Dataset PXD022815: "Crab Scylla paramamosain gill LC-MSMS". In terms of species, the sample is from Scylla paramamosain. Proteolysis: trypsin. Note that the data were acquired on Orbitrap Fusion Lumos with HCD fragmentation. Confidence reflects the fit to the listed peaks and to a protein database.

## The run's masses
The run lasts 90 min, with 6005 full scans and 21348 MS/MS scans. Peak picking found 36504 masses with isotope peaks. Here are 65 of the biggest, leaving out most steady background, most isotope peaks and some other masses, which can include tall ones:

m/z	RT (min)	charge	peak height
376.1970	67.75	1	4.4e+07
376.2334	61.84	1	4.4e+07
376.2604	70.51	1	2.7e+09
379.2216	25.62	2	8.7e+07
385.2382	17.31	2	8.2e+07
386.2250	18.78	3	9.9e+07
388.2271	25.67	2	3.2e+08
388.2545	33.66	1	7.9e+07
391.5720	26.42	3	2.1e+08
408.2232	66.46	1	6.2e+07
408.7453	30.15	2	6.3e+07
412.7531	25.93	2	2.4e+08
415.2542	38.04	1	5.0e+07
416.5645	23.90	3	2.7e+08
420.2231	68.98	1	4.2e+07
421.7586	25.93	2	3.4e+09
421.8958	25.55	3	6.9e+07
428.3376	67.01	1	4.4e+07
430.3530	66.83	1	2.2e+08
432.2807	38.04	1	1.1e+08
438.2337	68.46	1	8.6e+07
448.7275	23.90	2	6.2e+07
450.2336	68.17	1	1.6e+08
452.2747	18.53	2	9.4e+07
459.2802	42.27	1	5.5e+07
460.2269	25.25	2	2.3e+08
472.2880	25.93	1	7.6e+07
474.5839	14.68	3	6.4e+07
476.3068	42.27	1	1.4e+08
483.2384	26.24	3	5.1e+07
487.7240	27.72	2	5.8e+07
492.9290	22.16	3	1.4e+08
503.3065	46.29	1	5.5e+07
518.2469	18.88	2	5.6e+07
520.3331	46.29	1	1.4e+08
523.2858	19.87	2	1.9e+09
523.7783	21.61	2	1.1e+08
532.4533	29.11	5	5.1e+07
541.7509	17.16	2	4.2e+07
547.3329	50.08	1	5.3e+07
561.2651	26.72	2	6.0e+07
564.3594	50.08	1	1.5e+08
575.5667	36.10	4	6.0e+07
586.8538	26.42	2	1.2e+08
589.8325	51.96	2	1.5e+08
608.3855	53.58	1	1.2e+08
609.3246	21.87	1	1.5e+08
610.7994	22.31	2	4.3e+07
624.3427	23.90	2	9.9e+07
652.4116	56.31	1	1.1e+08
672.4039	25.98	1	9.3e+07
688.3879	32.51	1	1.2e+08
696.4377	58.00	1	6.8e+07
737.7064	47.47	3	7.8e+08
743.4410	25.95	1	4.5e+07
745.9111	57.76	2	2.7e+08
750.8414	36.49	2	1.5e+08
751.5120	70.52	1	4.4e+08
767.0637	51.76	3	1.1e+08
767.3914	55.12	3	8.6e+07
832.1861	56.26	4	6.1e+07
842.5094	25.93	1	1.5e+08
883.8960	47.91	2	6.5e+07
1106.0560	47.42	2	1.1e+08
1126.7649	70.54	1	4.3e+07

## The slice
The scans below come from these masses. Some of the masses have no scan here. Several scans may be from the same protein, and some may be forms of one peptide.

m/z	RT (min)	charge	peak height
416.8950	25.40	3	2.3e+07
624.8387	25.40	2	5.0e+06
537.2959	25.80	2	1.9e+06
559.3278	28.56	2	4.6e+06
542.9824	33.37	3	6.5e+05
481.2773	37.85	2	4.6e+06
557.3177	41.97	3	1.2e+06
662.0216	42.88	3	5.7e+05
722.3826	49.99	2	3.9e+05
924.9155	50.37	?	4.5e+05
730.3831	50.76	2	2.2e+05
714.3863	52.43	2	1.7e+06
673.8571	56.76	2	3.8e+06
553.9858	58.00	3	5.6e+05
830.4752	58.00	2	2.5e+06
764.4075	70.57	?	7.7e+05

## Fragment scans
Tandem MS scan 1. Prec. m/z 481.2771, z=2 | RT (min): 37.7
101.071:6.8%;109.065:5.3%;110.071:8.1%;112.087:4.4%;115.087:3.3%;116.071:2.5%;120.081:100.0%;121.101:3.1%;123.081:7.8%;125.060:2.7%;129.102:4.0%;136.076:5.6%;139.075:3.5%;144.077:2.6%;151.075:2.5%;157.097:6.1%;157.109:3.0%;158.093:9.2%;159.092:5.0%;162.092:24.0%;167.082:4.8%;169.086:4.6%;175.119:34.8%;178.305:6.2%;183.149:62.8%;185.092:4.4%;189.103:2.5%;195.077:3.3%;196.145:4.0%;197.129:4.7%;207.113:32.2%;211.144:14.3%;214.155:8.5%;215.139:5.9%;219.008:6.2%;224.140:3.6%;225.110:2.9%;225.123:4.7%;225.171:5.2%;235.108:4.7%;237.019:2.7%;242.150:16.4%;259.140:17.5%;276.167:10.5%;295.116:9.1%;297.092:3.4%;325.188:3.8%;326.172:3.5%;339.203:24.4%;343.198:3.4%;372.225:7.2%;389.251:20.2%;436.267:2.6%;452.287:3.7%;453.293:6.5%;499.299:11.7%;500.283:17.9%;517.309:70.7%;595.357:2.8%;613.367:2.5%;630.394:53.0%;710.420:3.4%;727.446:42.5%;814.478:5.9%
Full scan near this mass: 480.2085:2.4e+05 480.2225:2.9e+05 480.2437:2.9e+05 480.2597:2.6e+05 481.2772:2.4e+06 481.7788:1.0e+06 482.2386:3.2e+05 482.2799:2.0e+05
Peptide: FSPIQLTR
Confidence: near certain
Source protein: C-1-tetrahydrofolate synthase, cytoplasmic (O3P69_012202, A0AAW0TC43)
Peak labels:
101.071:6.8% (imm. Q);109.065:5.3% (?);110.071:8.1% (?);112.087:4.4% (imm. R-NH3);115.087:3.3% (?);116.071:2.5% (?);120.081:100.0% (imm. F);121.101:3.1% (?);123.081:7.8% (?);125.060:2.7% (?);129.102:4.0% (?);136.076:5.6% (?);139.075:3.5% (?);144.077:2.6% (?);151.075:2.5% (?);157.097:6.1% (internal SP-CO);157.109:3.0% (y(1)-H2O);158.093:9.2% (y(1)-NH3);159.092:5.0% (?);162.092:24.0% (?);167.082:4.8% (internal SP-H2O);169.086:4.6% (?);175.119:34.8% (y(1));178.305:6.2% (?);183.149:62.8% (internal PI-CO);185.092:4.4% (internal SP);189.103:2.5% (?);195.077:3.3% (?);196.145:4.0% (?);197.129:4.7% (internal LT-H2O);207.113:32.2% (a(2));211.144:14.3% (internal PI);214.155:8.5% (internal IQ-CO);215.139:5.9% (internal LT);219.008:6.2% (?);224.140:3.6% (?);225.110:2.9% (?);225.123:4.7% (?);225.171:5.2% (?);235.108:4.7% (b(2));237.019:2.7% (?);242.150:16.4% (internal IQ);259.140:17.5% (y(2)-NH3);276.167:10.5% (y(2));295.116:9.1% (?);297.092:3.4% (?);325.188:3.8% (internal QLT-H2O);326.172:3.5% (?);339.203:24.4% (internal PIQ);343.198:3.4% (internal QLT);372.225:7.2% (y(3)-NH3);389.251:20.2% (y(3));436.267:2.6% (?);452.287:3.7% (internal PIQL);453.293:6.5% (?);499.299:11.7% (y(4)-H2O);500.283:17.9% (y(4)-NH3);517.309:70.7% (y(4));595.357:2.8% (?);613.367:2.5% (y(5)-NH3);630.394:53.0% (y(5));710.420:3.4% (y(6)-NH3);727.446:42.5% (y(6));814.478:5.9% (y(7))

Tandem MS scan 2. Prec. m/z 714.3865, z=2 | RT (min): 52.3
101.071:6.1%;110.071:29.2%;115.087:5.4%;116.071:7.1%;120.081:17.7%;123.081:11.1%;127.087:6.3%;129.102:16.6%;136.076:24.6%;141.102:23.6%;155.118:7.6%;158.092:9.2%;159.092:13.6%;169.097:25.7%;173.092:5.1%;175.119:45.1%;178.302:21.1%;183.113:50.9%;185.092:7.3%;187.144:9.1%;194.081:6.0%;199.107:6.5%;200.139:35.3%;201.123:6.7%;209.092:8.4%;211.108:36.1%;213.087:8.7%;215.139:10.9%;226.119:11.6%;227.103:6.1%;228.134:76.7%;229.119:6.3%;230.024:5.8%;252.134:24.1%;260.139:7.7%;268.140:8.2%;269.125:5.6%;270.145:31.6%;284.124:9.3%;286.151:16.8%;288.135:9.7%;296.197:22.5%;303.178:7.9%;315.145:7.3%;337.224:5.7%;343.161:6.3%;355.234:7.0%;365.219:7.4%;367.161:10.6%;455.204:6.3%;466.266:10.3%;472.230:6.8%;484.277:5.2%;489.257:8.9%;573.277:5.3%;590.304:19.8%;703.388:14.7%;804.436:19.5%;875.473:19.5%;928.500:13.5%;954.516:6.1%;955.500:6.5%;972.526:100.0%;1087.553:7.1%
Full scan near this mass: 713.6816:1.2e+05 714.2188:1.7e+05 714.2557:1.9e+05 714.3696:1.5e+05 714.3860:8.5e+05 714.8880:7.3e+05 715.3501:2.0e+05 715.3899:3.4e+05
Peptide: LNIDPATITWQR
Confidence: near certain
Source protein: C-1-tetrahydrofolate synthase, cytoplasmic (O3P69_012202, A0AAW0TC43)
Peak labels:
101.071:6.1% (imm. Q);110.071:29.2% (?);115.087:5.4% (?);116.071:7.1% (?);120.081:17.7% (?);123.081:11.1% (?);127.087:6.3% (?);129.102:16.6% (?);136.076:24.6% (?);141.102:23.6% (internal PA-CO);155.118:7.6% (?);158.092:9.2% (y(1)-NH3);159.092:13.6% (imm. W);169.097:25.7% (internal PA);173.092:5.1% (internal AT);175.119:45.1% (y(1));178.302:21.1% (?);183.113:50.9% (?);185.092:7.3% (internal DP-CO);187.144:9.1% (internal TI-CO);194.081:6.0% (?);199.107:6.5% (?);200.139:35.3% (a(2));201.123:6.7% (internal ID-CO);209.092:8.4% (?);211.108:36.1% (b(2)-NH3);213.087:8.7% (internal DP);215.139:10.9% (internal TI);226.119:11.6% (?);227.103:6.1% (?);228.134:76.7% (b(2));229.119:6.3% (internal ID);230.024:5.8% (?);252.134:24.1% (internal PAT-H2O);260.139:7.7% (internal TW-CO);268.140:8.2% (?);269.125:5.6% (?);270.145:31.6% (internal PAT);284.124:9.3% (internal DPA);286.151:16.8% (y(2)-NH3);288.135:9.7% (internal TW);296.197:22.5% (?);303.178:7.9% (y(2));315.145:7.3% (internal WQ);337.224:5.7% (?);343.161:6.3% (internal NID);355.234:7.0% (?);365.219:7.4% (?);367.161:10.6% (?);455.204:6.3% (?);466.266:10.3% (?);472.230:6.8% (y(3)-NH3);484.277:5.2% (internal PATIT);489.257:8.9% (y(3));573.277:5.3% (y(4)-NH3);590.304:19.8% (y(4));703.388:14.7% (y(5));804.436:19.5% (y(6));875.473:19.5% (y(7));928.500:13.5% (?);954.516:6.1% (y(8)-H2O);955.500:6.5% (y(8)-NH3);972.526:100.0% (y(8));1087.553:7.1% (y(9))

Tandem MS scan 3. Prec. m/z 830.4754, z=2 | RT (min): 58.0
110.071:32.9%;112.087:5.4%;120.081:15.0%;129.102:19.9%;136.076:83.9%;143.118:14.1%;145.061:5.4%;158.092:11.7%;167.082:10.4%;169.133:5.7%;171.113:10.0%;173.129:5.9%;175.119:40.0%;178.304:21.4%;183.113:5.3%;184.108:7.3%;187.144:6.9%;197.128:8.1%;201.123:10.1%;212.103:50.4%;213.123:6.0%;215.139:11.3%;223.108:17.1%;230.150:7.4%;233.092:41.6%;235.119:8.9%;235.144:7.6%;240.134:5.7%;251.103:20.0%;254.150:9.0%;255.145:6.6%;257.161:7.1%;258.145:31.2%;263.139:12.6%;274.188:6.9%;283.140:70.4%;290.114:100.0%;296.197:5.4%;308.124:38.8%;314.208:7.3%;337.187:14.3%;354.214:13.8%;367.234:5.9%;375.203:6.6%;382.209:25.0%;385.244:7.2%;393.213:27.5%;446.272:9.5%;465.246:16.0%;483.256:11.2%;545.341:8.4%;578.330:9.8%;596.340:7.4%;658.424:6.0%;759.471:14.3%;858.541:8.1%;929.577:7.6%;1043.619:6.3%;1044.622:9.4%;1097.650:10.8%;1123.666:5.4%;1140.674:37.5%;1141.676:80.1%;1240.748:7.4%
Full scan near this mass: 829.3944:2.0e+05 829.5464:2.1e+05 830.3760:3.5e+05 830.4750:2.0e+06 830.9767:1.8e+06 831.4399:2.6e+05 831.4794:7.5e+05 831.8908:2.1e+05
Peptide: YSGLVPNAVTLVATVR
Confidence: near certain
Source protein: C-1-tetrahydrofolate synthase, cytoplasmic (O3P69_012202, A0AAW0TC43)
Peak labels:
110.071:32.9% (?);112.087:5.4% (imm. R-NH3);120.081:15.0% (?);129.102:19.9% (?);136.076:83.9% (imm. Y);143.118:14.1% (internal GL-CO);145.061:5.4% (internal SG);158.092:11.7% (y(1)-NH3);167.082:10.4% (?);169.133:5.7% (internal VP-CO);171.113:10.0% (internal GL);173.129:5.9% (internal VT-CO);175.119:40.0% (y(1));178.304:21.4% (?);183.113:5.3% (internal VT-H2O);184.108:7.3% (internal PN-CO);187.144:6.9% (internal TL-CO);197.128:8.1% (internal VP);201.123:10.1% (internal VT);212.103:50.4% (internal PN);213.123:6.0% (?);215.139:11.3% (internal TL);223.108:17.1% (a(2));230.150:7.4% (?);233.092:41.6% (b(2)-H2O);235.119:8.9% (?);235.144:7.6% (?);240.134:5.7% (internal SGL-H2O);251.103:20.0% (b(2));254.150:9.0% (?);255.145:6.6% (?);257.161:7.1% (y(2)-NH3);258.145:31.2% (internal SGL);263.139:12.6% (?);274.188:6.9% (y(2));283.140:70.4% (internal PNA);290.114:100.0% (b(3)-H2O);296.197:5.4% (internal VTL-H2O);308.124:38.8% (b(3));314.208:7.3% (internal VTL);337.187:14.3% (?);354.214:13.8% (?);367.234:5.9% (internal GLVP);375.203:6.6% (?);382.209:25.0% (internal VPNA);385.244:7.2% (internal AVTL);393.213:27.5% (?);446.272:9.5% (y(4));465.246:16.0% (?);483.256:11.2% (internal PNAVT);545.341:8.4% (y(5));578.330:9.8% (?);596.340:7.4% (internal PNAVTL);658.424:6.0% (y(6));759.471:14.3% (y(7));858.541:8.1% (y(8));929.577:7.6% (y(9));1043.619:6.3% (y(10));1044.622:9.4% (?);1097.650:10.8% (?);1123.666:5.4% (?);1140.674:37.5% (y(11));1141.676:80.1% (?);1240.748:7.4% (?)

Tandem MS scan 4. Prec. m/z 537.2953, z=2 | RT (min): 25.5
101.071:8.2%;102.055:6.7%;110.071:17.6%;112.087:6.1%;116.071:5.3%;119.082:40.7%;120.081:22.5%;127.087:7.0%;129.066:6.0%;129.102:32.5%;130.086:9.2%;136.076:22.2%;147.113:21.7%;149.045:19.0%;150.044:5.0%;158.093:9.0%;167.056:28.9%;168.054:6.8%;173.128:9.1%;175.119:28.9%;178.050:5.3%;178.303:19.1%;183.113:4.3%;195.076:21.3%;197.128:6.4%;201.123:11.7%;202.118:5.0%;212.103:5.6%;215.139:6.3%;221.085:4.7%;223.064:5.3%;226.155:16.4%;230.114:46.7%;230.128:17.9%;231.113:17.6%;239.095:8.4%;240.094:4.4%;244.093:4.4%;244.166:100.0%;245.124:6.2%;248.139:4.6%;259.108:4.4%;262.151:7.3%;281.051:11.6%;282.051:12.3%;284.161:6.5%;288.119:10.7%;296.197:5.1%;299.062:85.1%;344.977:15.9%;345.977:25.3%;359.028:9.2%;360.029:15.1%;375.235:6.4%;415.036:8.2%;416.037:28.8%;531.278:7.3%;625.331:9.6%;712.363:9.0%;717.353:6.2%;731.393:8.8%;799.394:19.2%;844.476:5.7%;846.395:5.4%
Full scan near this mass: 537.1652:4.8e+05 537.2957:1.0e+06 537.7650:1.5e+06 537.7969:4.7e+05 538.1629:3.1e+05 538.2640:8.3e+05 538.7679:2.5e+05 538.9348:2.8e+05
Peptide: TQLSLTADPK
Confidence: near certain
Source protein: C-1-tetrahydrofolate synthase, cytoplasmic (O3P69_012202, A0AAW0TC43)
Peak labels:
101.071:8.2% (imm. Q);102.055:6.7% (?);110.071:17.6% (?);112.087:6.1% (?);116.071:5.3% (?);119.082:40.7% (?);120.081:22.5% (?);127.087:7.0% (?);129.066:6.0% (?);129.102:32.5% (y(1)-H2O);130.086:9.2% (y(1)-NH3);136.076:22.2% (?);147.113:21.7% (y(1));149.045:19.0% (?);150.044:5.0% (?);158.093:9.0% (?);167.056:28.9% (?);168.054:6.8% (?);173.128:9.1% (?);175.119:28.9% (?);178.050:5.3% (?);178.303:19.1% (?);183.113:4.3% (?);195.076:21.3% (?);197.128:6.4% (?);201.123:11.7% (?);202.118:5.0% (a(2));212.103:5.6% (b(2)-H2O);215.139:6.3% (?);221.085:4.7% (?);223.064:5.3% (?);226.155:16.4% (y(2)-H2O);230.114:46.7% (b(2));230.128:17.9% (?);231.113:17.6% (?);239.095:8.4% (?);240.094:4.4% (?);244.093:4.4% (?);244.166:100.0% (y(2));245.124:6.2% (?);248.139:4.6% (?);259.108:4.4% (?);262.151:7.3% (?);281.051:11.6% (?);282.051:12.3% (?);284.161:6.5% (?);288.119:10.7% (internal TAD);296.197:5.1% (?);299.062:85.1% (?);344.977:15.9% (?);345.977:25.3% (?);359.028:9.2% (?);360.029:15.1% (?);375.235:6.4% (?);415.036:8.2% (?);416.037:28.8% (?);531.278:7.3% (y(5));625.331:9.6% (?);712.363:9.0% (?);717.353:6.2% (?);731.393:8.8% (y(7));799.394:19.2% (?);844.476:5.7% (y(8));846.395:5.4% (?)
Probably mixed in: QFSSSYLSR/2 at m/z 537.76, with y(1) (175.119), y(2) (262.151), y(3) (375.235), y(5) (625.331), y(6) (712.363), y(7) (799.394)

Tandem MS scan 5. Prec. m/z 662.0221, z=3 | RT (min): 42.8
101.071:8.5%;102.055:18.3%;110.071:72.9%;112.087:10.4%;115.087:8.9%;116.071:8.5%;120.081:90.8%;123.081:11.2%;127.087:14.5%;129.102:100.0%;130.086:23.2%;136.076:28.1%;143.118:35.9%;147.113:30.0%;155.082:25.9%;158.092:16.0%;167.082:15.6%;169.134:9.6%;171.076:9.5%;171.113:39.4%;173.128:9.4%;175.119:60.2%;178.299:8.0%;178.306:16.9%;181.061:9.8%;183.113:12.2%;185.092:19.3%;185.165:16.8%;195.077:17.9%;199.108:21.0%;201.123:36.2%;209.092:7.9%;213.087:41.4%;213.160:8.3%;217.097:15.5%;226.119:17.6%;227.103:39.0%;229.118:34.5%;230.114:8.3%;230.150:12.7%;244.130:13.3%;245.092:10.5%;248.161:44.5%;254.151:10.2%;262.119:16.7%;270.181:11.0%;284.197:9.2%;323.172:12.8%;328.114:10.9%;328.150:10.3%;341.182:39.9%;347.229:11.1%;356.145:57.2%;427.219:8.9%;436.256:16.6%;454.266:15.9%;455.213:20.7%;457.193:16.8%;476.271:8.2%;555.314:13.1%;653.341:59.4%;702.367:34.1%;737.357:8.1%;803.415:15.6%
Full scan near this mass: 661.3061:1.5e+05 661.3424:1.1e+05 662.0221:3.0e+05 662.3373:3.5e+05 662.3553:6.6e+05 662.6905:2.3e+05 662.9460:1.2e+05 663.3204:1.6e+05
Peptide: LGIVETDPDKLTPEEVTK
Confidence: very likely
Source protein: C-1-tetrahydrofolate synthase, cytoplasmic (O3P69_012202, A0AAW0TC43)
Peak labels:
101.071:8.5% (?);102.055:18.3% (imm. E);110.071:72.9% (?);112.087:10.4% (?);115.087:8.9% (?);116.071:8.5% (y(2)-NH3(2+));120.081:90.8% (?);123.081:11.2% (?);127.087:14.5% (?);129.102:100.0% (y(1)-H2O);130.086:23.2% (y(1)-NH3);136.076:28.1% (?);143.118:35.9% (a(2));147.113:30.0% (y(1));155.082:25.9% (?);158.092:16.0% (?);167.082:15.6% (?);169.134:9.6% (?);171.076:9.5% (?);171.113:39.4% (b(2));173.128:9.4% (?);175.119:60.2% (?);178.299:8.0% (?);178.306:16.9% (?);181.061:9.8% (?);183.113:12.2% (?);185.092:19.3% (?);185.165:16.8% (?);195.077:17.9% (?);199.108:21.0% (?);201.123:36.2% (?);209.092:7.9% (?);213.087:41.4% (?);213.160:8.3% (?);217.097:15.5% (?);226.119:17.6% (?);227.103:39.0% (?);229.118:34.5% (?);230.114:8.3% (?);230.150:12.7% (y(2)-H2O);244.130:13.3% (?);245.092:10.5% (?);248.161:44.5% (y(2));254.151:10.2% (?);262.119:16.7% (?);270.181:11.0% (?);284.197:9.2% (b(3));323.172:12.8% (?);328.114:10.9% (?);328.150:10.3% (?);341.182:39.9% (?);347.229:11.1% (y(3));356.145:57.2% (?);427.219:8.9% (?);436.256:16.6% (?);454.266:15.9% (?);455.213:20.7% (?);457.193:16.8% (?);476.271:8.2% (y(4));555.314:13.1% (?);653.341:59.4% (?);702.367:34.1% (y(6));737.357:8.1% (?);803.415:15.6% (y(7))

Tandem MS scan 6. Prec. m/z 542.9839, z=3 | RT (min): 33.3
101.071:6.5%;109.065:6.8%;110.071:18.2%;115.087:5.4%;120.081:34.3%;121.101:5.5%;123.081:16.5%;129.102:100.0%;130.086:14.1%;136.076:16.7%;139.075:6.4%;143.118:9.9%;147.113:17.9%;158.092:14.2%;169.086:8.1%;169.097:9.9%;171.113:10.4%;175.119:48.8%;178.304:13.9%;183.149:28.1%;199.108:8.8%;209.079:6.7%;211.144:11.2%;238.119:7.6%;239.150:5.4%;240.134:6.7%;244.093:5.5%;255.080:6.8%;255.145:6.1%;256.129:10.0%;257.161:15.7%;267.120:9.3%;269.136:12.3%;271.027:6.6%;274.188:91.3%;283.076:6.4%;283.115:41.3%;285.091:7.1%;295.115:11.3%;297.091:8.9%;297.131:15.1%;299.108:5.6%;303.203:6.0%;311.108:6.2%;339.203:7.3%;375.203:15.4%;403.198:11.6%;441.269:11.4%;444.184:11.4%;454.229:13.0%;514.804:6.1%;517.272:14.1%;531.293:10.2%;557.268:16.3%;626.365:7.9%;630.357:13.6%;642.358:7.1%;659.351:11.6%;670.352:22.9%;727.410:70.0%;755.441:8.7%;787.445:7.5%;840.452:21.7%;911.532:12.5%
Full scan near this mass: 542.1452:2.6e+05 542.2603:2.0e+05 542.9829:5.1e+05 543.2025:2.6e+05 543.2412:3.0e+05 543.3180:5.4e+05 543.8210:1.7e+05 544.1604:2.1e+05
Peptide: KGAPTGFKIPIQDVR
Confidence: near certain
Source protein: C-1-tetrahydrofolate synthase, cytoplasmic (O3P69_012202, A0AAW0TC43)
Peak labels:
101.071:6.5% (imm. Q);109.065:6.8% (?);110.071:18.2% (?);115.087:5.4% (?);120.081:34.3% (b(3)-H2O(2+));121.101:5.5% (?);123.081:16.5% (?);129.102:100.0% (?);130.086:14.1% (?);136.076:16.7% (?);139.075:6.4% (?);143.118:9.9% (?);147.113:17.9% (?);158.092:14.2% (y(1)-NH3);169.086:8.1% (?);169.097:9.9% (b(2)-NH3);171.113:10.4% (?);175.119:48.8% (y(1));178.304:13.9% (?);183.149:28.1% (?);199.108:8.8% (?);209.079:6.7% (?);211.144:11.2% (?);238.119:7.6% (internal PTG-H2O);239.150:5.4% (b(3)-H2O);240.134:6.7% (b(3)-NH3);244.093:5.5% (?);255.080:6.8% (?);255.145:6.1% (?);256.129:10.0% (internal PTG);257.161:15.7% (b(3));267.120:9.3% (?);269.136:12.3% (?);271.027:6.6% (?);274.188:91.3% (y(2));283.076:6.4% (?);283.115:41.3% (?);285.091:7.1% (?);295.115:11.3% (?);297.091:8.9% (?);297.131:15.1% (?);299.108:5.6% (?);303.203:6.0% (?);311.108:6.2% (?);339.203:7.3% (internal PIQ);375.203:15.4% (?);403.198:11.6% (internal PTGF);441.269:11.4% (?);444.184:11.4% (?);454.229:13.0% (internal PIQD);514.804:6.1% (?);517.272:14.1% (y(4));531.293:10.2% (internal PTGFK);557.268:16.3% (?);626.365:7.9% (?);630.357:13.6% (y(5));642.358:7.1% (?);659.351:11.6% (b(7));670.352:22.9% (?);727.410:70.0% (y(6));755.441:8.7% (?);787.445:7.5% (b(8));840.452:21.7% (?);911.532:12.5% (?)

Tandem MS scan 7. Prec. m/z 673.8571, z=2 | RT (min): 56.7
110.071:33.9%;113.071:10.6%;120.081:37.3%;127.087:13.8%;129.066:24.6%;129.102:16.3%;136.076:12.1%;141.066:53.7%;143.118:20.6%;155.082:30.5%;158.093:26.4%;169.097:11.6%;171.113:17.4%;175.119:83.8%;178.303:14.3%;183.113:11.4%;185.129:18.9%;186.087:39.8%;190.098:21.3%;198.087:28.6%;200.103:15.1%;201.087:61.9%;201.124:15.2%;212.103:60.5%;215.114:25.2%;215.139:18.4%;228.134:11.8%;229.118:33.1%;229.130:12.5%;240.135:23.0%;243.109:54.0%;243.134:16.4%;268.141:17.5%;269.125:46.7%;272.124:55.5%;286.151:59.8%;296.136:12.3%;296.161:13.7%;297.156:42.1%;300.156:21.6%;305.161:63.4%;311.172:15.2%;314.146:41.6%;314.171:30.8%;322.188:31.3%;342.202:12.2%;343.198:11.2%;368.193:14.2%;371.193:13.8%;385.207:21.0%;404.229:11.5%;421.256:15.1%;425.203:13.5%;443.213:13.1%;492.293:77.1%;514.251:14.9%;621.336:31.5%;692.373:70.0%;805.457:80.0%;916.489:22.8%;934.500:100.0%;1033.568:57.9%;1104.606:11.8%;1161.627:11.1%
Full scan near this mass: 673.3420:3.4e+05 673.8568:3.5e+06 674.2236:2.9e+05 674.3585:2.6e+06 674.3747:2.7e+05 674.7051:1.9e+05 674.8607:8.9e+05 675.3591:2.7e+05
Peptide: GGAGAVELAEAVFR
Confidence: near certain
Source protein: C-1-tetrahydrofolate synthase, cytoplasmic (O3P69_012202, A0AAW0TC43)
Peak labels:
110.071:33.9% (?);113.071:10.6% (?);120.081:37.3% (imm. F);127.087:13.8% (?);129.066:24.6% (internal GA);129.102:16.3% (?);136.076:12.1% (?);141.066:53.7% (?);143.118:20.6% (internal AV-CO);155.082:30.5% (?);158.093:26.4% (a(3));169.097:11.6% (?);171.113:17.4% (internal AV);175.119:83.8% (y(1));178.303:14.3% (?);183.113:11.4% (?);185.129:18.9% (internal LA);186.087:39.8% (b(3));190.098:21.3% (?);198.087:28.6% (?);200.103:15.1% (internal AGA);201.087:61.9% (internal AE);201.124:15.2% (internal VE-CO);212.103:60.5% (?);215.114:25.2% (a(4));215.139:18.4% (internal EL-CO);228.134:11.8% (internal GAV);229.118:33.1% (internal VE);229.130:12.5% (?);240.135:23.0% (?);243.109:54.0% (b(4));243.134:16.4% (internal EL);268.141:17.5% (?);269.125:46.7% (?);272.124:55.5% (internal AEA);286.151:59.8% (a(5));296.136:12.3% (b(5)-H2O);296.161:13.7% (internal ELA-H2O);297.156:42.1% (?);300.156:21.6% (internal AVE);305.161:63.4% (y(2)-NH3);311.172:15.2% (?);314.146:41.6% (b(5));314.171:30.8% (internal ELA);322.188:31.3% (y(2));342.202:12.2% (internal VEL);343.198:11.2% (?);368.193:14.2% (?);371.193:13.8% (internal AEAV);385.207:21.0% (internal LAEA);404.229:11.5% (y(3)-NH3);421.256:15.1% (y(3));425.203:13.5% (?);443.213:13.1% (internal ELAE);492.293:77.1% (y(4));514.251:14.9% (?);621.336:31.5% (y(5));692.373:70.0% (y(6));805.457:80.0% (y(7));916.489:22.8% (y(8)-H2O);934.500:100.0% (y(8));1033.568:57.9% (y(9));1104.606:11.8% (y(10));1161.627:11.1% (y(11))

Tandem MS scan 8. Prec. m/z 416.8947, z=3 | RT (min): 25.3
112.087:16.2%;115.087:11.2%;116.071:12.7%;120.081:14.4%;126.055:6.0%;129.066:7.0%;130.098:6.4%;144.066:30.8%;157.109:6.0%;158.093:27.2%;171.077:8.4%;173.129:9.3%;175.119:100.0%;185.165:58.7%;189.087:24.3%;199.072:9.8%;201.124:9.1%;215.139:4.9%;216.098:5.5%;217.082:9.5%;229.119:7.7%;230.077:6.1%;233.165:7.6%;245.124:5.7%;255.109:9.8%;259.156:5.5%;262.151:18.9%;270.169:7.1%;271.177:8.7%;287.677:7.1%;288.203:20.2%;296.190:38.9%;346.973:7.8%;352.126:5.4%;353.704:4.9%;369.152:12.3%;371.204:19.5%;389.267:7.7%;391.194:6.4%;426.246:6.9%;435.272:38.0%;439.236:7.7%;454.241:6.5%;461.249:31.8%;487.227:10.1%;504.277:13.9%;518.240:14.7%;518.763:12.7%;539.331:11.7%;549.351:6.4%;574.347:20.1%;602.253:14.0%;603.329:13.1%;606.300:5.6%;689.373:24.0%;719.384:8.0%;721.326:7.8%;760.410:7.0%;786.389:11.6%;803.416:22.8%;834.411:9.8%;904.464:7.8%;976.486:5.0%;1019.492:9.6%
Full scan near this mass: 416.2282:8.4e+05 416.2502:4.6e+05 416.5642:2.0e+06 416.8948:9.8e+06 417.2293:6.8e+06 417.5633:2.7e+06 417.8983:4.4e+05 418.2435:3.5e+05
Peptide: VIDTNDRFLR
Confidence: near certain
Source protein: C-1-tetrahydrofolate synthase, cytoplasmic (O3P69_012202, A0AAW0TC43)
Peak labels:
112.087:16.2% (imm. R-NH3);115.087:11.2% (?);116.071:12.7% (?);120.081:14.4% (imm. F);126.055:6.0% (?);129.066:7.0% (?);130.098:6.4% (?);144.066:30.8% (?);157.109:6.0% (y(1)-H2O);158.093:27.2% (y(1)-NH3);171.077:8.4% (?);173.129:9.3% (?);175.119:100.0% (y(1));185.165:58.7% (a(2));189.087:24.3% (internal DT-CO);199.072:9.8% (internal DT-H2O);201.124:9.1% (internal ID-CO);215.139:4.9% (?);216.098:5.5% (internal TN);217.082:9.5% (internal DT);229.119:7.7% (internal ID);230.077:6.1% (internal ND);233.165:7.6% (?);245.124:5.7% (?);255.109:9.8% (?);259.156:5.5% (?);262.151:18.9% (?);270.169:7.1% (?);271.177:8.7% (y(2)-NH3);287.677:7.1% (y(4)-NH3(2+));288.203:20.2% (y(2));296.190:38.9% (y(4)(2+));346.973:7.8% (?);352.126:5.4% (?);353.704:4.9% (y(5)(2+));369.152:12.3% (?);371.204:19.5% (?);389.267:7.7% (?);391.194:6.4% (?);426.246:6.9% (?);435.272:38.0% (y(3));439.236:7.7% (?);454.241:6.5% (?);461.249:31.8% (y(7)(2+));487.227:10.1% (internal TNDR);504.277:13.9% (?);518.240:14.7% (?);518.763:12.7% (y(8)(2+));539.331:11.7% (?);549.351:6.4% (?);574.347:20.1% (y(4)-NH3);602.253:14.0% (?);603.329:13.1% (?);606.300:5.6% (?);689.373:24.0% (y(5)-NH3);719.384:8.0% (?);721.326:7.8% (?);760.410:7.0% (?);786.389:11.6% (?);803.416:22.8% (y(6)-NH3);834.411:9.8% (?);904.464:7.8% (y(7)-NH3);976.486:5.0% (?);1019.492:9.6% (y(8)-NH3)
Probably mixed in: VRDM(ox)LILESR/3 at m/z 416.56, with y(2) (262.151), b(3) (371.204), y(3) (391.194), y(4) (504.277), b(4) (518.240)

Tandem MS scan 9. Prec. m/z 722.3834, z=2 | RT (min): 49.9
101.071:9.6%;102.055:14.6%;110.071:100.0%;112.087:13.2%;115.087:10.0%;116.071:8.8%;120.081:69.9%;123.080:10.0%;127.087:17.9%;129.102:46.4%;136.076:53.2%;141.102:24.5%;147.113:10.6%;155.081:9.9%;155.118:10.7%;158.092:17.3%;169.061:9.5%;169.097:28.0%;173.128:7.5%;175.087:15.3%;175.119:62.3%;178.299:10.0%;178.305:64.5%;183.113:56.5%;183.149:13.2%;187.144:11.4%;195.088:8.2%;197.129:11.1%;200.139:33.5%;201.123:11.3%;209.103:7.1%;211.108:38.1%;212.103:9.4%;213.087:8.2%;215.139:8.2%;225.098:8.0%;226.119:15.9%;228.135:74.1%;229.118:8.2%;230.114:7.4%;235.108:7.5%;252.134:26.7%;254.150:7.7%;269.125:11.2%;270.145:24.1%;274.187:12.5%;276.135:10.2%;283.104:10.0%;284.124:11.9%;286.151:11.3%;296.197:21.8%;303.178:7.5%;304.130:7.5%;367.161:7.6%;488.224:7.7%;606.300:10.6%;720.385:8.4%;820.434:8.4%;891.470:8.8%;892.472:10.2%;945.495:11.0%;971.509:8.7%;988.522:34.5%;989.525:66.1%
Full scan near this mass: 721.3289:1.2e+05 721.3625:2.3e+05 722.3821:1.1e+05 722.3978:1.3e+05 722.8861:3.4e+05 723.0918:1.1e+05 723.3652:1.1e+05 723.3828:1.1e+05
Compared with scan 2, the neutral mass is about 15.99 Da heavier. Shared peaks include that scan's b(2), y(1) and y(2). Moved by the same mass: that scan's y(4) to 606.300, y(6) to 820.434, y(7) to 891.470, y(8) to 988.522.
Peptide: LNIDPATITW(ox)QR
Confidence: likely
Source protein: C-1-tetrahydrofolate synthase, cytoplasmic (O3P69_012202, A0AAW0TC43), if the peptide is right
Peak labels:
101.071:9.6% (imm. Q);102.055:14.6% (?);110.071:100.0% (?);112.087:13.2% (imm. R-NH3);115.087:10.0% (?);116.071:8.8% (?);120.081:69.9% (?);123.080:10.0% (?);127.087:17.9% (?);129.102:46.4% (?);136.076:53.2% (?);141.102:24.5% (?);147.113:10.6% (?);155.081:9.9% (?);155.118:10.7% (?);158.092:17.3% (y(1)-NH3);169.061:9.5% (?);169.097:28.0% (?);173.128:7.5% (?);175.087:15.3% (?);175.119:62.3% (y(1));178.299:10.0% (?);178.305:64.5% (?);183.113:56.5% (?);183.149:13.2% (?);187.144:11.4% (?);195.088:8.2% (?);197.129:11.1% (?);200.139:33.5% (a(2));201.123:11.3% (?);209.103:7.1% (?);211.108:38.1% (b(2)-NH3);212.103:9.4% (?);213.087:8.2% (?);215.139:8.2% (?);225.098:8.0% (?);226.119:15.9% (?);228.135:74.1% (b(2));229.118:8.2% (?);230.114:7.4% (?);235.108:7.5% (?);252.134:26.7% (internal PAT-H2O);254.150:7.7% (?);269.125:11.2% (?);270.145:24.1% (internal PAT);274.187:12.5% (?);276.135:10.2% (?);283.104:10.0% (?);284.124:11.9% (internal DPA);286.151:11.3% (y(2)-NH3);296.197:21.8% (?);303.178:7.5% (y(2));304.130:7.5% (?);367.161:7.6% (?);488.224:7.7% (y(3)-NH3);606.300:10.6% (y(4));720.385:8.4% (?);820.434:8.4% (y(6));891.470:8.8% (y(7));892.472:10.2% (?);945.495:11.0% (?);971.509:8.7% (?);988.522:34.5% (y(8));989.525:66.1% (?)

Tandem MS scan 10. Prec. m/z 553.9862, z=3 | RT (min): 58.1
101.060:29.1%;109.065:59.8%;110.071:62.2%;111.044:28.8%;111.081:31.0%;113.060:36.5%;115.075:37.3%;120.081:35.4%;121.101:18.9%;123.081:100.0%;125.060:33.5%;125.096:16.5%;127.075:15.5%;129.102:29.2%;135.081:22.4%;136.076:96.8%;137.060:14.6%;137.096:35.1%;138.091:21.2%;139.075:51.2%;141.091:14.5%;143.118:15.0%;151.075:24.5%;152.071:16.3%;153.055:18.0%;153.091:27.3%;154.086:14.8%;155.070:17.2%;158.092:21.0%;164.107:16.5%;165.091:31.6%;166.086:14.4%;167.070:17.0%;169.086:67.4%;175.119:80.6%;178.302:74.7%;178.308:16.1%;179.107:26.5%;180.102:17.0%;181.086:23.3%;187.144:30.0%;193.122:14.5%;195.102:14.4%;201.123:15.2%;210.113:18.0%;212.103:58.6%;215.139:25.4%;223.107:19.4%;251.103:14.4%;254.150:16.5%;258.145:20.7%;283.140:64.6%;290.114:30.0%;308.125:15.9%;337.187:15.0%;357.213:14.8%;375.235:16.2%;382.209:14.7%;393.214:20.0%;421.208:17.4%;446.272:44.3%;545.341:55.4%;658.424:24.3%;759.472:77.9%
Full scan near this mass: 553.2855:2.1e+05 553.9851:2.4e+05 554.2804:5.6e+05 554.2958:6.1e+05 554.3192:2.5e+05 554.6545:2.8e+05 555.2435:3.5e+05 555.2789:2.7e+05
The same neutral mass as scan 3, in a different charge state and at about the same time. The peaks in common include that scan's b(2), b(3), y(1), y(4), y(5), y(6) and y(7).
Peptide: YSGLVPNAVTLVATVR
Confidence: near certain
Source protein: C-1-tetrahydrofolate synthase, cytoplasmic (O3P69_012202, A0AAW0TC43)
Peak labels:
101.060:29.1% (?);109.065:59.8% (?);110.071:62.2% (?);111.044:28.8% (?);111.081:31.0% (?);113.060:36.5% (?);115.075:37.3% (?);120.081:35.4% (?);121.101:18.9% (?);123.081:100.0% (?);125.060:33.5% (?);125.096:16.5% (?);127.075:15.5% (?);129.102:29.2% (?);135.081:22.4% (?);136.076:96.8% (imm. Y);137.060:14.6% (?);137.096:35.1% (?);138.091:21.2% (?);139.075:51.2% (?);141.091:14.5% (?);143.118:15.0% (?);151.075:24.5% (?);152.071:16.3% (?);153.055:18.0% (?);153.091:27.3% (?);154.086:14.8% (?);155.070:17.2% (?);158.092:21.0% (y(1)-NH3);164.107:16.5% (?);165.091:31.6% (?);166.086:14.4% (?);167.070:17.0% (?);169.086:67.4% (?);175.119:80.6% (y(1));178.302:74.7% (?);178.308:16.1% (?);179.107:26.5% (?);180.102:17.0% (?);181.086:23.3% (?);187.144:30.0% (?);193.122:14.5% (?);195.102:14.4% (?);201.123:15.2% (?);210.113:18.0% (?);212.103:58.6% (?);215.139:25.4% (?);223.107:19.4% (a(2));251.103:14.4% (b(2));254.150:16.5% (?);258.145:20.7% (internal SGL);283.140:64.6% (internal PNA);290.114:30.0% (b(3)-H2O);308.125:15.9% (b(3));337.187:15.0% (?);357.213:14.8% (internal SGLV);375.235:16.2% (y(3));382.209:14.7% (internal VPNA);393.214:20.0% (a(4));421.208:17.4% (b(4));446.272:44.3% (y(4));545.341:55.4% (y(5));658.424:24.3% (y(6));759.472:77.9% (y(7))

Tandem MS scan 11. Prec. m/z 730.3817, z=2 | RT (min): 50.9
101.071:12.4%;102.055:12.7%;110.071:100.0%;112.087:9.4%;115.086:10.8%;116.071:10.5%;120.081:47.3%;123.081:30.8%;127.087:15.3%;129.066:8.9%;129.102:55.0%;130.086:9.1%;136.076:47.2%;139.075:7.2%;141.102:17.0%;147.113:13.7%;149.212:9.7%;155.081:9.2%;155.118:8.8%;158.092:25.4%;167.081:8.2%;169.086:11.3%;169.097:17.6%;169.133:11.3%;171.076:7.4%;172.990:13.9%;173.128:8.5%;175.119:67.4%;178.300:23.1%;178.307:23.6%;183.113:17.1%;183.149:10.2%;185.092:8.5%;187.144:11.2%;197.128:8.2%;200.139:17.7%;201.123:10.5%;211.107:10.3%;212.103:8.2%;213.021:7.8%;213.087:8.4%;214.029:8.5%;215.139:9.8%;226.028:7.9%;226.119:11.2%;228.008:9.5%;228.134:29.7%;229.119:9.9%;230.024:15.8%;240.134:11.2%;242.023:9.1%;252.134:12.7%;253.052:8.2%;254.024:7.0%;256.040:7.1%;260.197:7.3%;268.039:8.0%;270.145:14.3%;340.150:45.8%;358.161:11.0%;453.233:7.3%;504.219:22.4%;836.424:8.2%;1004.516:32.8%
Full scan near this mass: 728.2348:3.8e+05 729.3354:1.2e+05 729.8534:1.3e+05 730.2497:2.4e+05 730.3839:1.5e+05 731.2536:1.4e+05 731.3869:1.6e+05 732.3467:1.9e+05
Peptide: LNIDPATITW(diox)QR
Confidence: toss-up
Source protein: C-1-tetrahydrofolate synthase, cytoplasmic (O3P69_012202, A0AAW0TC43), if the peptide is right
Peak labels:
101.071:12.4% (imm. Q);102.055:12.7% (?);110.071:100.0% (?);112.087:9.4% (imm. R-NH3);115.086:10.8% (?);116.071:10.5% (?);120.081:47.3% (?);123.081:30.8% (?);127.087:15.3% (?);129.066:8.9% (?);129.102:55.0% (?);130.086:9.1% (?);136.076:47.2% (?);139.075:7.2% (?);141.102:17.0% (?);147.113:13.7% (?);149.212:9.7% (?);155.081:9.2% (?);155.118:8.8% (?);158.092:25.4% (y(1)-NH3);167.081:8.2% (?);169.086:11.3% (?);169.097:17.6% (?);169.133:11.3% (?);171.076:7.4% (?);172.990:13.9% (?);173.128:8.5% (?);175.119:67.4% (y(1));178.300:23.1% (?);178.307:23.6% (?);183.113:17.1% (?);183.149:10.2% (?);185.092:8.5% (?);187.144:11.2% (?);197.128:8.2% (?);200.139:17.7% (a(2));201.123:10.5% (?);211.107:10.3% (b(2)-NH3);212.103:8.2% (?);213.021:7.8% (?);213.087:8.4% (?);214.029:8.5% (?);215.139:9.8% (?);226.028:7.9% (?);226.119:11.2% (?);228.008:9.5% (?);228.134:29.7% (b(2));229.119:9.9% (?);230.024:15.8% (?);240.134:11.2% (?);242.023:9.1% (?);252.134:12.7% (?);253.052:8.2% (?);254.024:7.0% (?);256.040:7.1% (?);260.197:7.3% (?);268.039:8.0% (?);270.145:14.3% (?);340.150:45.8% (?);358.161:11.0% (?);453.233:7.3% (?);504.219:22.4% (y(3)-NH3);836.424:8.2% (y(6));1004.516:32.8% (y(8))

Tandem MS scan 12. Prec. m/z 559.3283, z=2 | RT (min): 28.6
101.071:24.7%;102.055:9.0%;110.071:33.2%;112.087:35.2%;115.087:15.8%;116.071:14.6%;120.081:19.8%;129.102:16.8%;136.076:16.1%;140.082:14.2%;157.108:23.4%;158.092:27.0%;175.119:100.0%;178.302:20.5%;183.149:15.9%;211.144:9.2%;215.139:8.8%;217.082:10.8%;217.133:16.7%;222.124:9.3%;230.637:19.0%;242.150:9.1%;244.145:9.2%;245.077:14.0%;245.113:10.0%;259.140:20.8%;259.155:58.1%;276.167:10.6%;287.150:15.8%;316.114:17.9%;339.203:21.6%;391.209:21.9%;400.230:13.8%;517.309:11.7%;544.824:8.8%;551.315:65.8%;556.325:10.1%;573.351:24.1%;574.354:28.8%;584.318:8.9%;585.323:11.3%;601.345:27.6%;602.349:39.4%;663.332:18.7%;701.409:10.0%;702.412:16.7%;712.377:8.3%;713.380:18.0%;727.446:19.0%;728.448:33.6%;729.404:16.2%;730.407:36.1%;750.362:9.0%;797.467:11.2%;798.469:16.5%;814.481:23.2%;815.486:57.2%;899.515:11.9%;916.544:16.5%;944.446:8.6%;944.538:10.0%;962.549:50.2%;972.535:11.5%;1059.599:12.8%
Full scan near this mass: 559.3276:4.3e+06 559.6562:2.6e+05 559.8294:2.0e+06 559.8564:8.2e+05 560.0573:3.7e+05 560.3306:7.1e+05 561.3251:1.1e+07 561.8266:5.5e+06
Against scan 1, the neutral mass is about 156.10 Da heavier. Shared peaks include that scan's y(1), y(2), y(4), y(6) and y(7). Moved by the same mass: scan 1's b(2) to 391.209 (b(3) here).
Peptide: RFSPIQLTR
Confidence: near certain
Source protein: C-1-tetrahydrofolate synthase, cytoplasmic (O3P69_012202, A0AAW0TC43)
Peak labels:
101.071:24.7% (imm. Q);102.055:9.0% (?);110.071:33.2% (?);112.087:35.2% (imm. R-NH3);115.087:15.8% (?);116.071:14.6% (?);120.081:19.8% (imm. F);129.102:16.8% (?);136.076:16.1% (?);140.082:14.2% (?);157.108:23.4% (y(1)-H2O);158.092:27.0% (y(1)-NH3);175.119:100.0% (y(1));178.302:20.5% (?);183.149:15.9% (?);211.144:9.2% (?);215.139:8.8% (?);217.082:10.8% (?);217.133:16.7% (?);222.124:9.3% (?);230.637:19.0% (?);242.150:9.1% (?);244.145:9.2% (?);245.077:14.0% (?);245.113:10.0% (?);259.140:20.8% (y(2)-NH3);259.155:58.1% (y(4)(2+));276.167:10.6% (y(2));287.150:15.8% (b(2)-NH3);316.114:17.9% (?);339.203:21.6% (internal PIQ);391.209:21.9% (b(3));400.230:13.8% (?);517.309:11.7% (y(4));544.824:8.8% (?);551.315:65.8% (?);556.325:10.1% (?);573.351:24.1% (a(5));574.354:28.8% (?);584.318:8.9% (b(5)-NH3);585.323:11.3% (?);601.345:27.6% (b(5));602.349:39.4% (?);663.332:18.7% (?);701.409:10.0% (a(6));702.412:16.7% (?);712.377:8.3% (b(6)-NH3);713.380:18.0% (?);727.446:19.0% (y(6));728.448:33.6% (?);729.404:16.2% (b(6));730.407:36.1% (?);750.362:9.0% (?);797.467:11.2% (?);798.469:16.5% (?);814.481:23.2% (y(7));815.486:57.2% (?);899.515:11.9% (?);916.544:16.5% (?);944.446:8.6% (?);944.538:10.0% (?);962.549:50.2% (?);972.535:11.5% (?);1059.599:12.8% (?)

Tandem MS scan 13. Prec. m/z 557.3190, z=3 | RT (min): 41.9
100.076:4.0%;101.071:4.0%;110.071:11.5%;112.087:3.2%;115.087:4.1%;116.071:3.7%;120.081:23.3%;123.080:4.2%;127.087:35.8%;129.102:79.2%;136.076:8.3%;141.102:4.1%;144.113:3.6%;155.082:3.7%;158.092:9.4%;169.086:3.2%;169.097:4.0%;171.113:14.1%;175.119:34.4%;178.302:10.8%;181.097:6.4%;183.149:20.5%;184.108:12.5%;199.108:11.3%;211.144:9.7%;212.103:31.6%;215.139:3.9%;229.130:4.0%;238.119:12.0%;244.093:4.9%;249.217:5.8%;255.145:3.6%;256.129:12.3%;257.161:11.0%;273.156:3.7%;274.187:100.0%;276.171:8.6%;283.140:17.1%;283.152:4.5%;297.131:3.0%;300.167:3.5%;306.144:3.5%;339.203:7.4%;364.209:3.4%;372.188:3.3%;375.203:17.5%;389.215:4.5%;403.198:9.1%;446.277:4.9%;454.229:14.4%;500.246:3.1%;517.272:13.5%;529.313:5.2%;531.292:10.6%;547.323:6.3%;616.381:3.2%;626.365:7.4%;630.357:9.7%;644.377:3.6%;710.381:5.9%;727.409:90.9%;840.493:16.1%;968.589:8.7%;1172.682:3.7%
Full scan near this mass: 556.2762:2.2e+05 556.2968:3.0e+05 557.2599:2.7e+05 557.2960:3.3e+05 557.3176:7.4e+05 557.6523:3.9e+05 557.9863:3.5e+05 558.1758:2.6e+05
Relative to scan 6, the neutral mass is about 43.01 Da heavier. The peaks in common include scan 6's y(1), y(2), y(4), y(5) and y(6). Moved by the same mass: that scan's b(3) to 300.167.
Peptide: K(carb)GAPTGFKIPIQDVR
Confidence: toss-up
Competing matches: (carb)-KGAPTGFKIPIQDVR - long shot
The site of the modification is ambiguous.
Source protein: C-1-tetrahydrofolate synthase, cytoplasmic (O3P69_012202, A0AAW0TC43)
Peak labels under the best match:
100.076:4.0% (?);101.071:4.0% (imm. Q);110.071:11.5% (?);112.087:3.2% (imm. R-NH3);115.087:4.1% (?);116.071:3.7% (?);120.081:23.3% (imm. F);123.080:4.2% (?);127.087:35.8% (?);129.102:79.2% (?);136.076:8.3% (?);141.102:4.1% (internal AP-CO);144.113:3.6% (a(1));155.082:3.7% (?);158.092:9.4% (y(1)-NH3);169.086:3.2% (?);169.097:4.0% (internal AP);171.113:14.1% (internal PT-CO);175.119:34.4% (y(1));178.302:10.8% (?);181.097:6.4% (internal PT-H2O);183.149:20.5% (internal IP-CO);184.108:12.5% (?);199.108:11.3% (internal PT);211.144:9.7% (internal IP);212.103:31.6% (b(2)-NH3);215.139:3.9% (?);229.130:4.0% (b(2));238.119:12.0% (internal PTG-H2O);244.093:4.9% (internal QD);249.217:5.8% (?);255.145:3.6% (?);256.129:12.3% (internal PTG);257.161:11.0% (y(2)-NH3);273.156:3.7% (?);274.187:100.0% (y(2));276.171:8.6% (internal FK);283.140:17.1% (b(3)-NH3);283.152:4.5% (?);297.131:3.0% (?);300.167:3.5% (b(3));306.144:3.5% (internal TGF);339.203:7.4% (internal PIQ);364.209:3.4% (y(6)(2+));372.188:3.3% (y(3)-NH3);375.203:17.5% (?);389.215:4.5% (y(3));403.198:9.1% (internal PTGF);446.277:4.9% (internal GFKI);454.229:14.4% (internal PIQD);500.246:3.1% (y(4)-NH3);517.272:13.5% (y(4));529.313:5.2% (?);531.292:10.6% (internal PTGFK);547.323:6.3% (?);616.381:3.2% (?);626.365:7.4% (?);630.357:9.7% (y(5));644.377:3.6% (internal PTGFKI);710.381:5.9% (y(6)-NH3);727.409:90.9% (y(6));840.493:16.1% (y(7));968.589:8.7% (y(8));1172.682:3.7% (y(10))

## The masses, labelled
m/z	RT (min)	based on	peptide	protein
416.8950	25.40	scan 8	VIDTNDRFLR	C-1-tetrahydrofolate synthase, cytoplasmic (A0AAW0TC43)
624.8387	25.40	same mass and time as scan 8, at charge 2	VIDTNDRFLR	C-1-tetrahydrofolate synthase, cytoplasmic (A0AAW0TC43)
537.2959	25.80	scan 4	TQLSLTADPK	C-1-tetrahydrofolate synthase, cytoplasmic (A0AAW0TC43)
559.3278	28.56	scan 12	RFSPIQLTR	C-1-tetrahydrofolate synthase, cytoplasmic (A0AAW0TC43)
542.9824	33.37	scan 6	KGAPTGFKIPIQDVR	C-1-tetrahydrofolate synthase, cytoplasmic (A0AAW0TC43)
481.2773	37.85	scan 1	FSPIQLTR	C-1-tetrahydrofolate synthase, cytoplasmic (A0AAW0TC43)
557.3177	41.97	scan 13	K(carb)GAPTGFKIPIQDVR (site uncertain)	C-1-tetrahydrofolate synthase, cytoplasmic (A0AAW0TC43)
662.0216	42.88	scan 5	LGIVETDPDKLTPEEVTK	C-1-tetrahydrofolate synthase, cytoplasmic (A0AAW0TC43)
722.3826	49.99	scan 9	LNIDPATITW(ox)QR (uncertain)	C-1-tetrahydrofolate synthase, cytoplasmic (A0AAW0TC43), if the peptide is right
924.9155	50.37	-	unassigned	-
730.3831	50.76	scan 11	LNIDPATITW(diox)QR (only a guess)	C-1-tetrahydrofolate synthase, cytoplasmic (A0AAW0TC43), if the peptide is right
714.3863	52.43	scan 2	LNIDPATITWQR	C-1-tetrahydrofolate synthase, cytoplasmic (A0AAW0TC43)
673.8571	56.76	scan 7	GGAGAVELAEAVFR	C-1-tetrahydrofolate synthase, cytoplasmic (A0AAW0TC43)
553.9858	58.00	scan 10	YSGLVPNAVTLVATVR	C-1-tetrahydrofolate synthase, cytoplasmic (A0AAW0TC43)
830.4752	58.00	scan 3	YSGLVPNAVTLVATVR	C-1-tetrahydrofolate synthase, cytoplasmic (A0AAW0TC43)
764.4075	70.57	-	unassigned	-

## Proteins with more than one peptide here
- Scans 1, 2, 3, 4, 5, 6, 7, 8, 10, 12 and 13: 9 peptides of C-1-tetrahydrofolate synthase, cytoplasmic (O3P69_012202, A0AAW0TC43). These scans cover residues 566-574, 578-595, 599-620, 765-780, 869-882, 945-954 and 956-970 of its 1026 residues. Scans 9 and 11 may belong here too.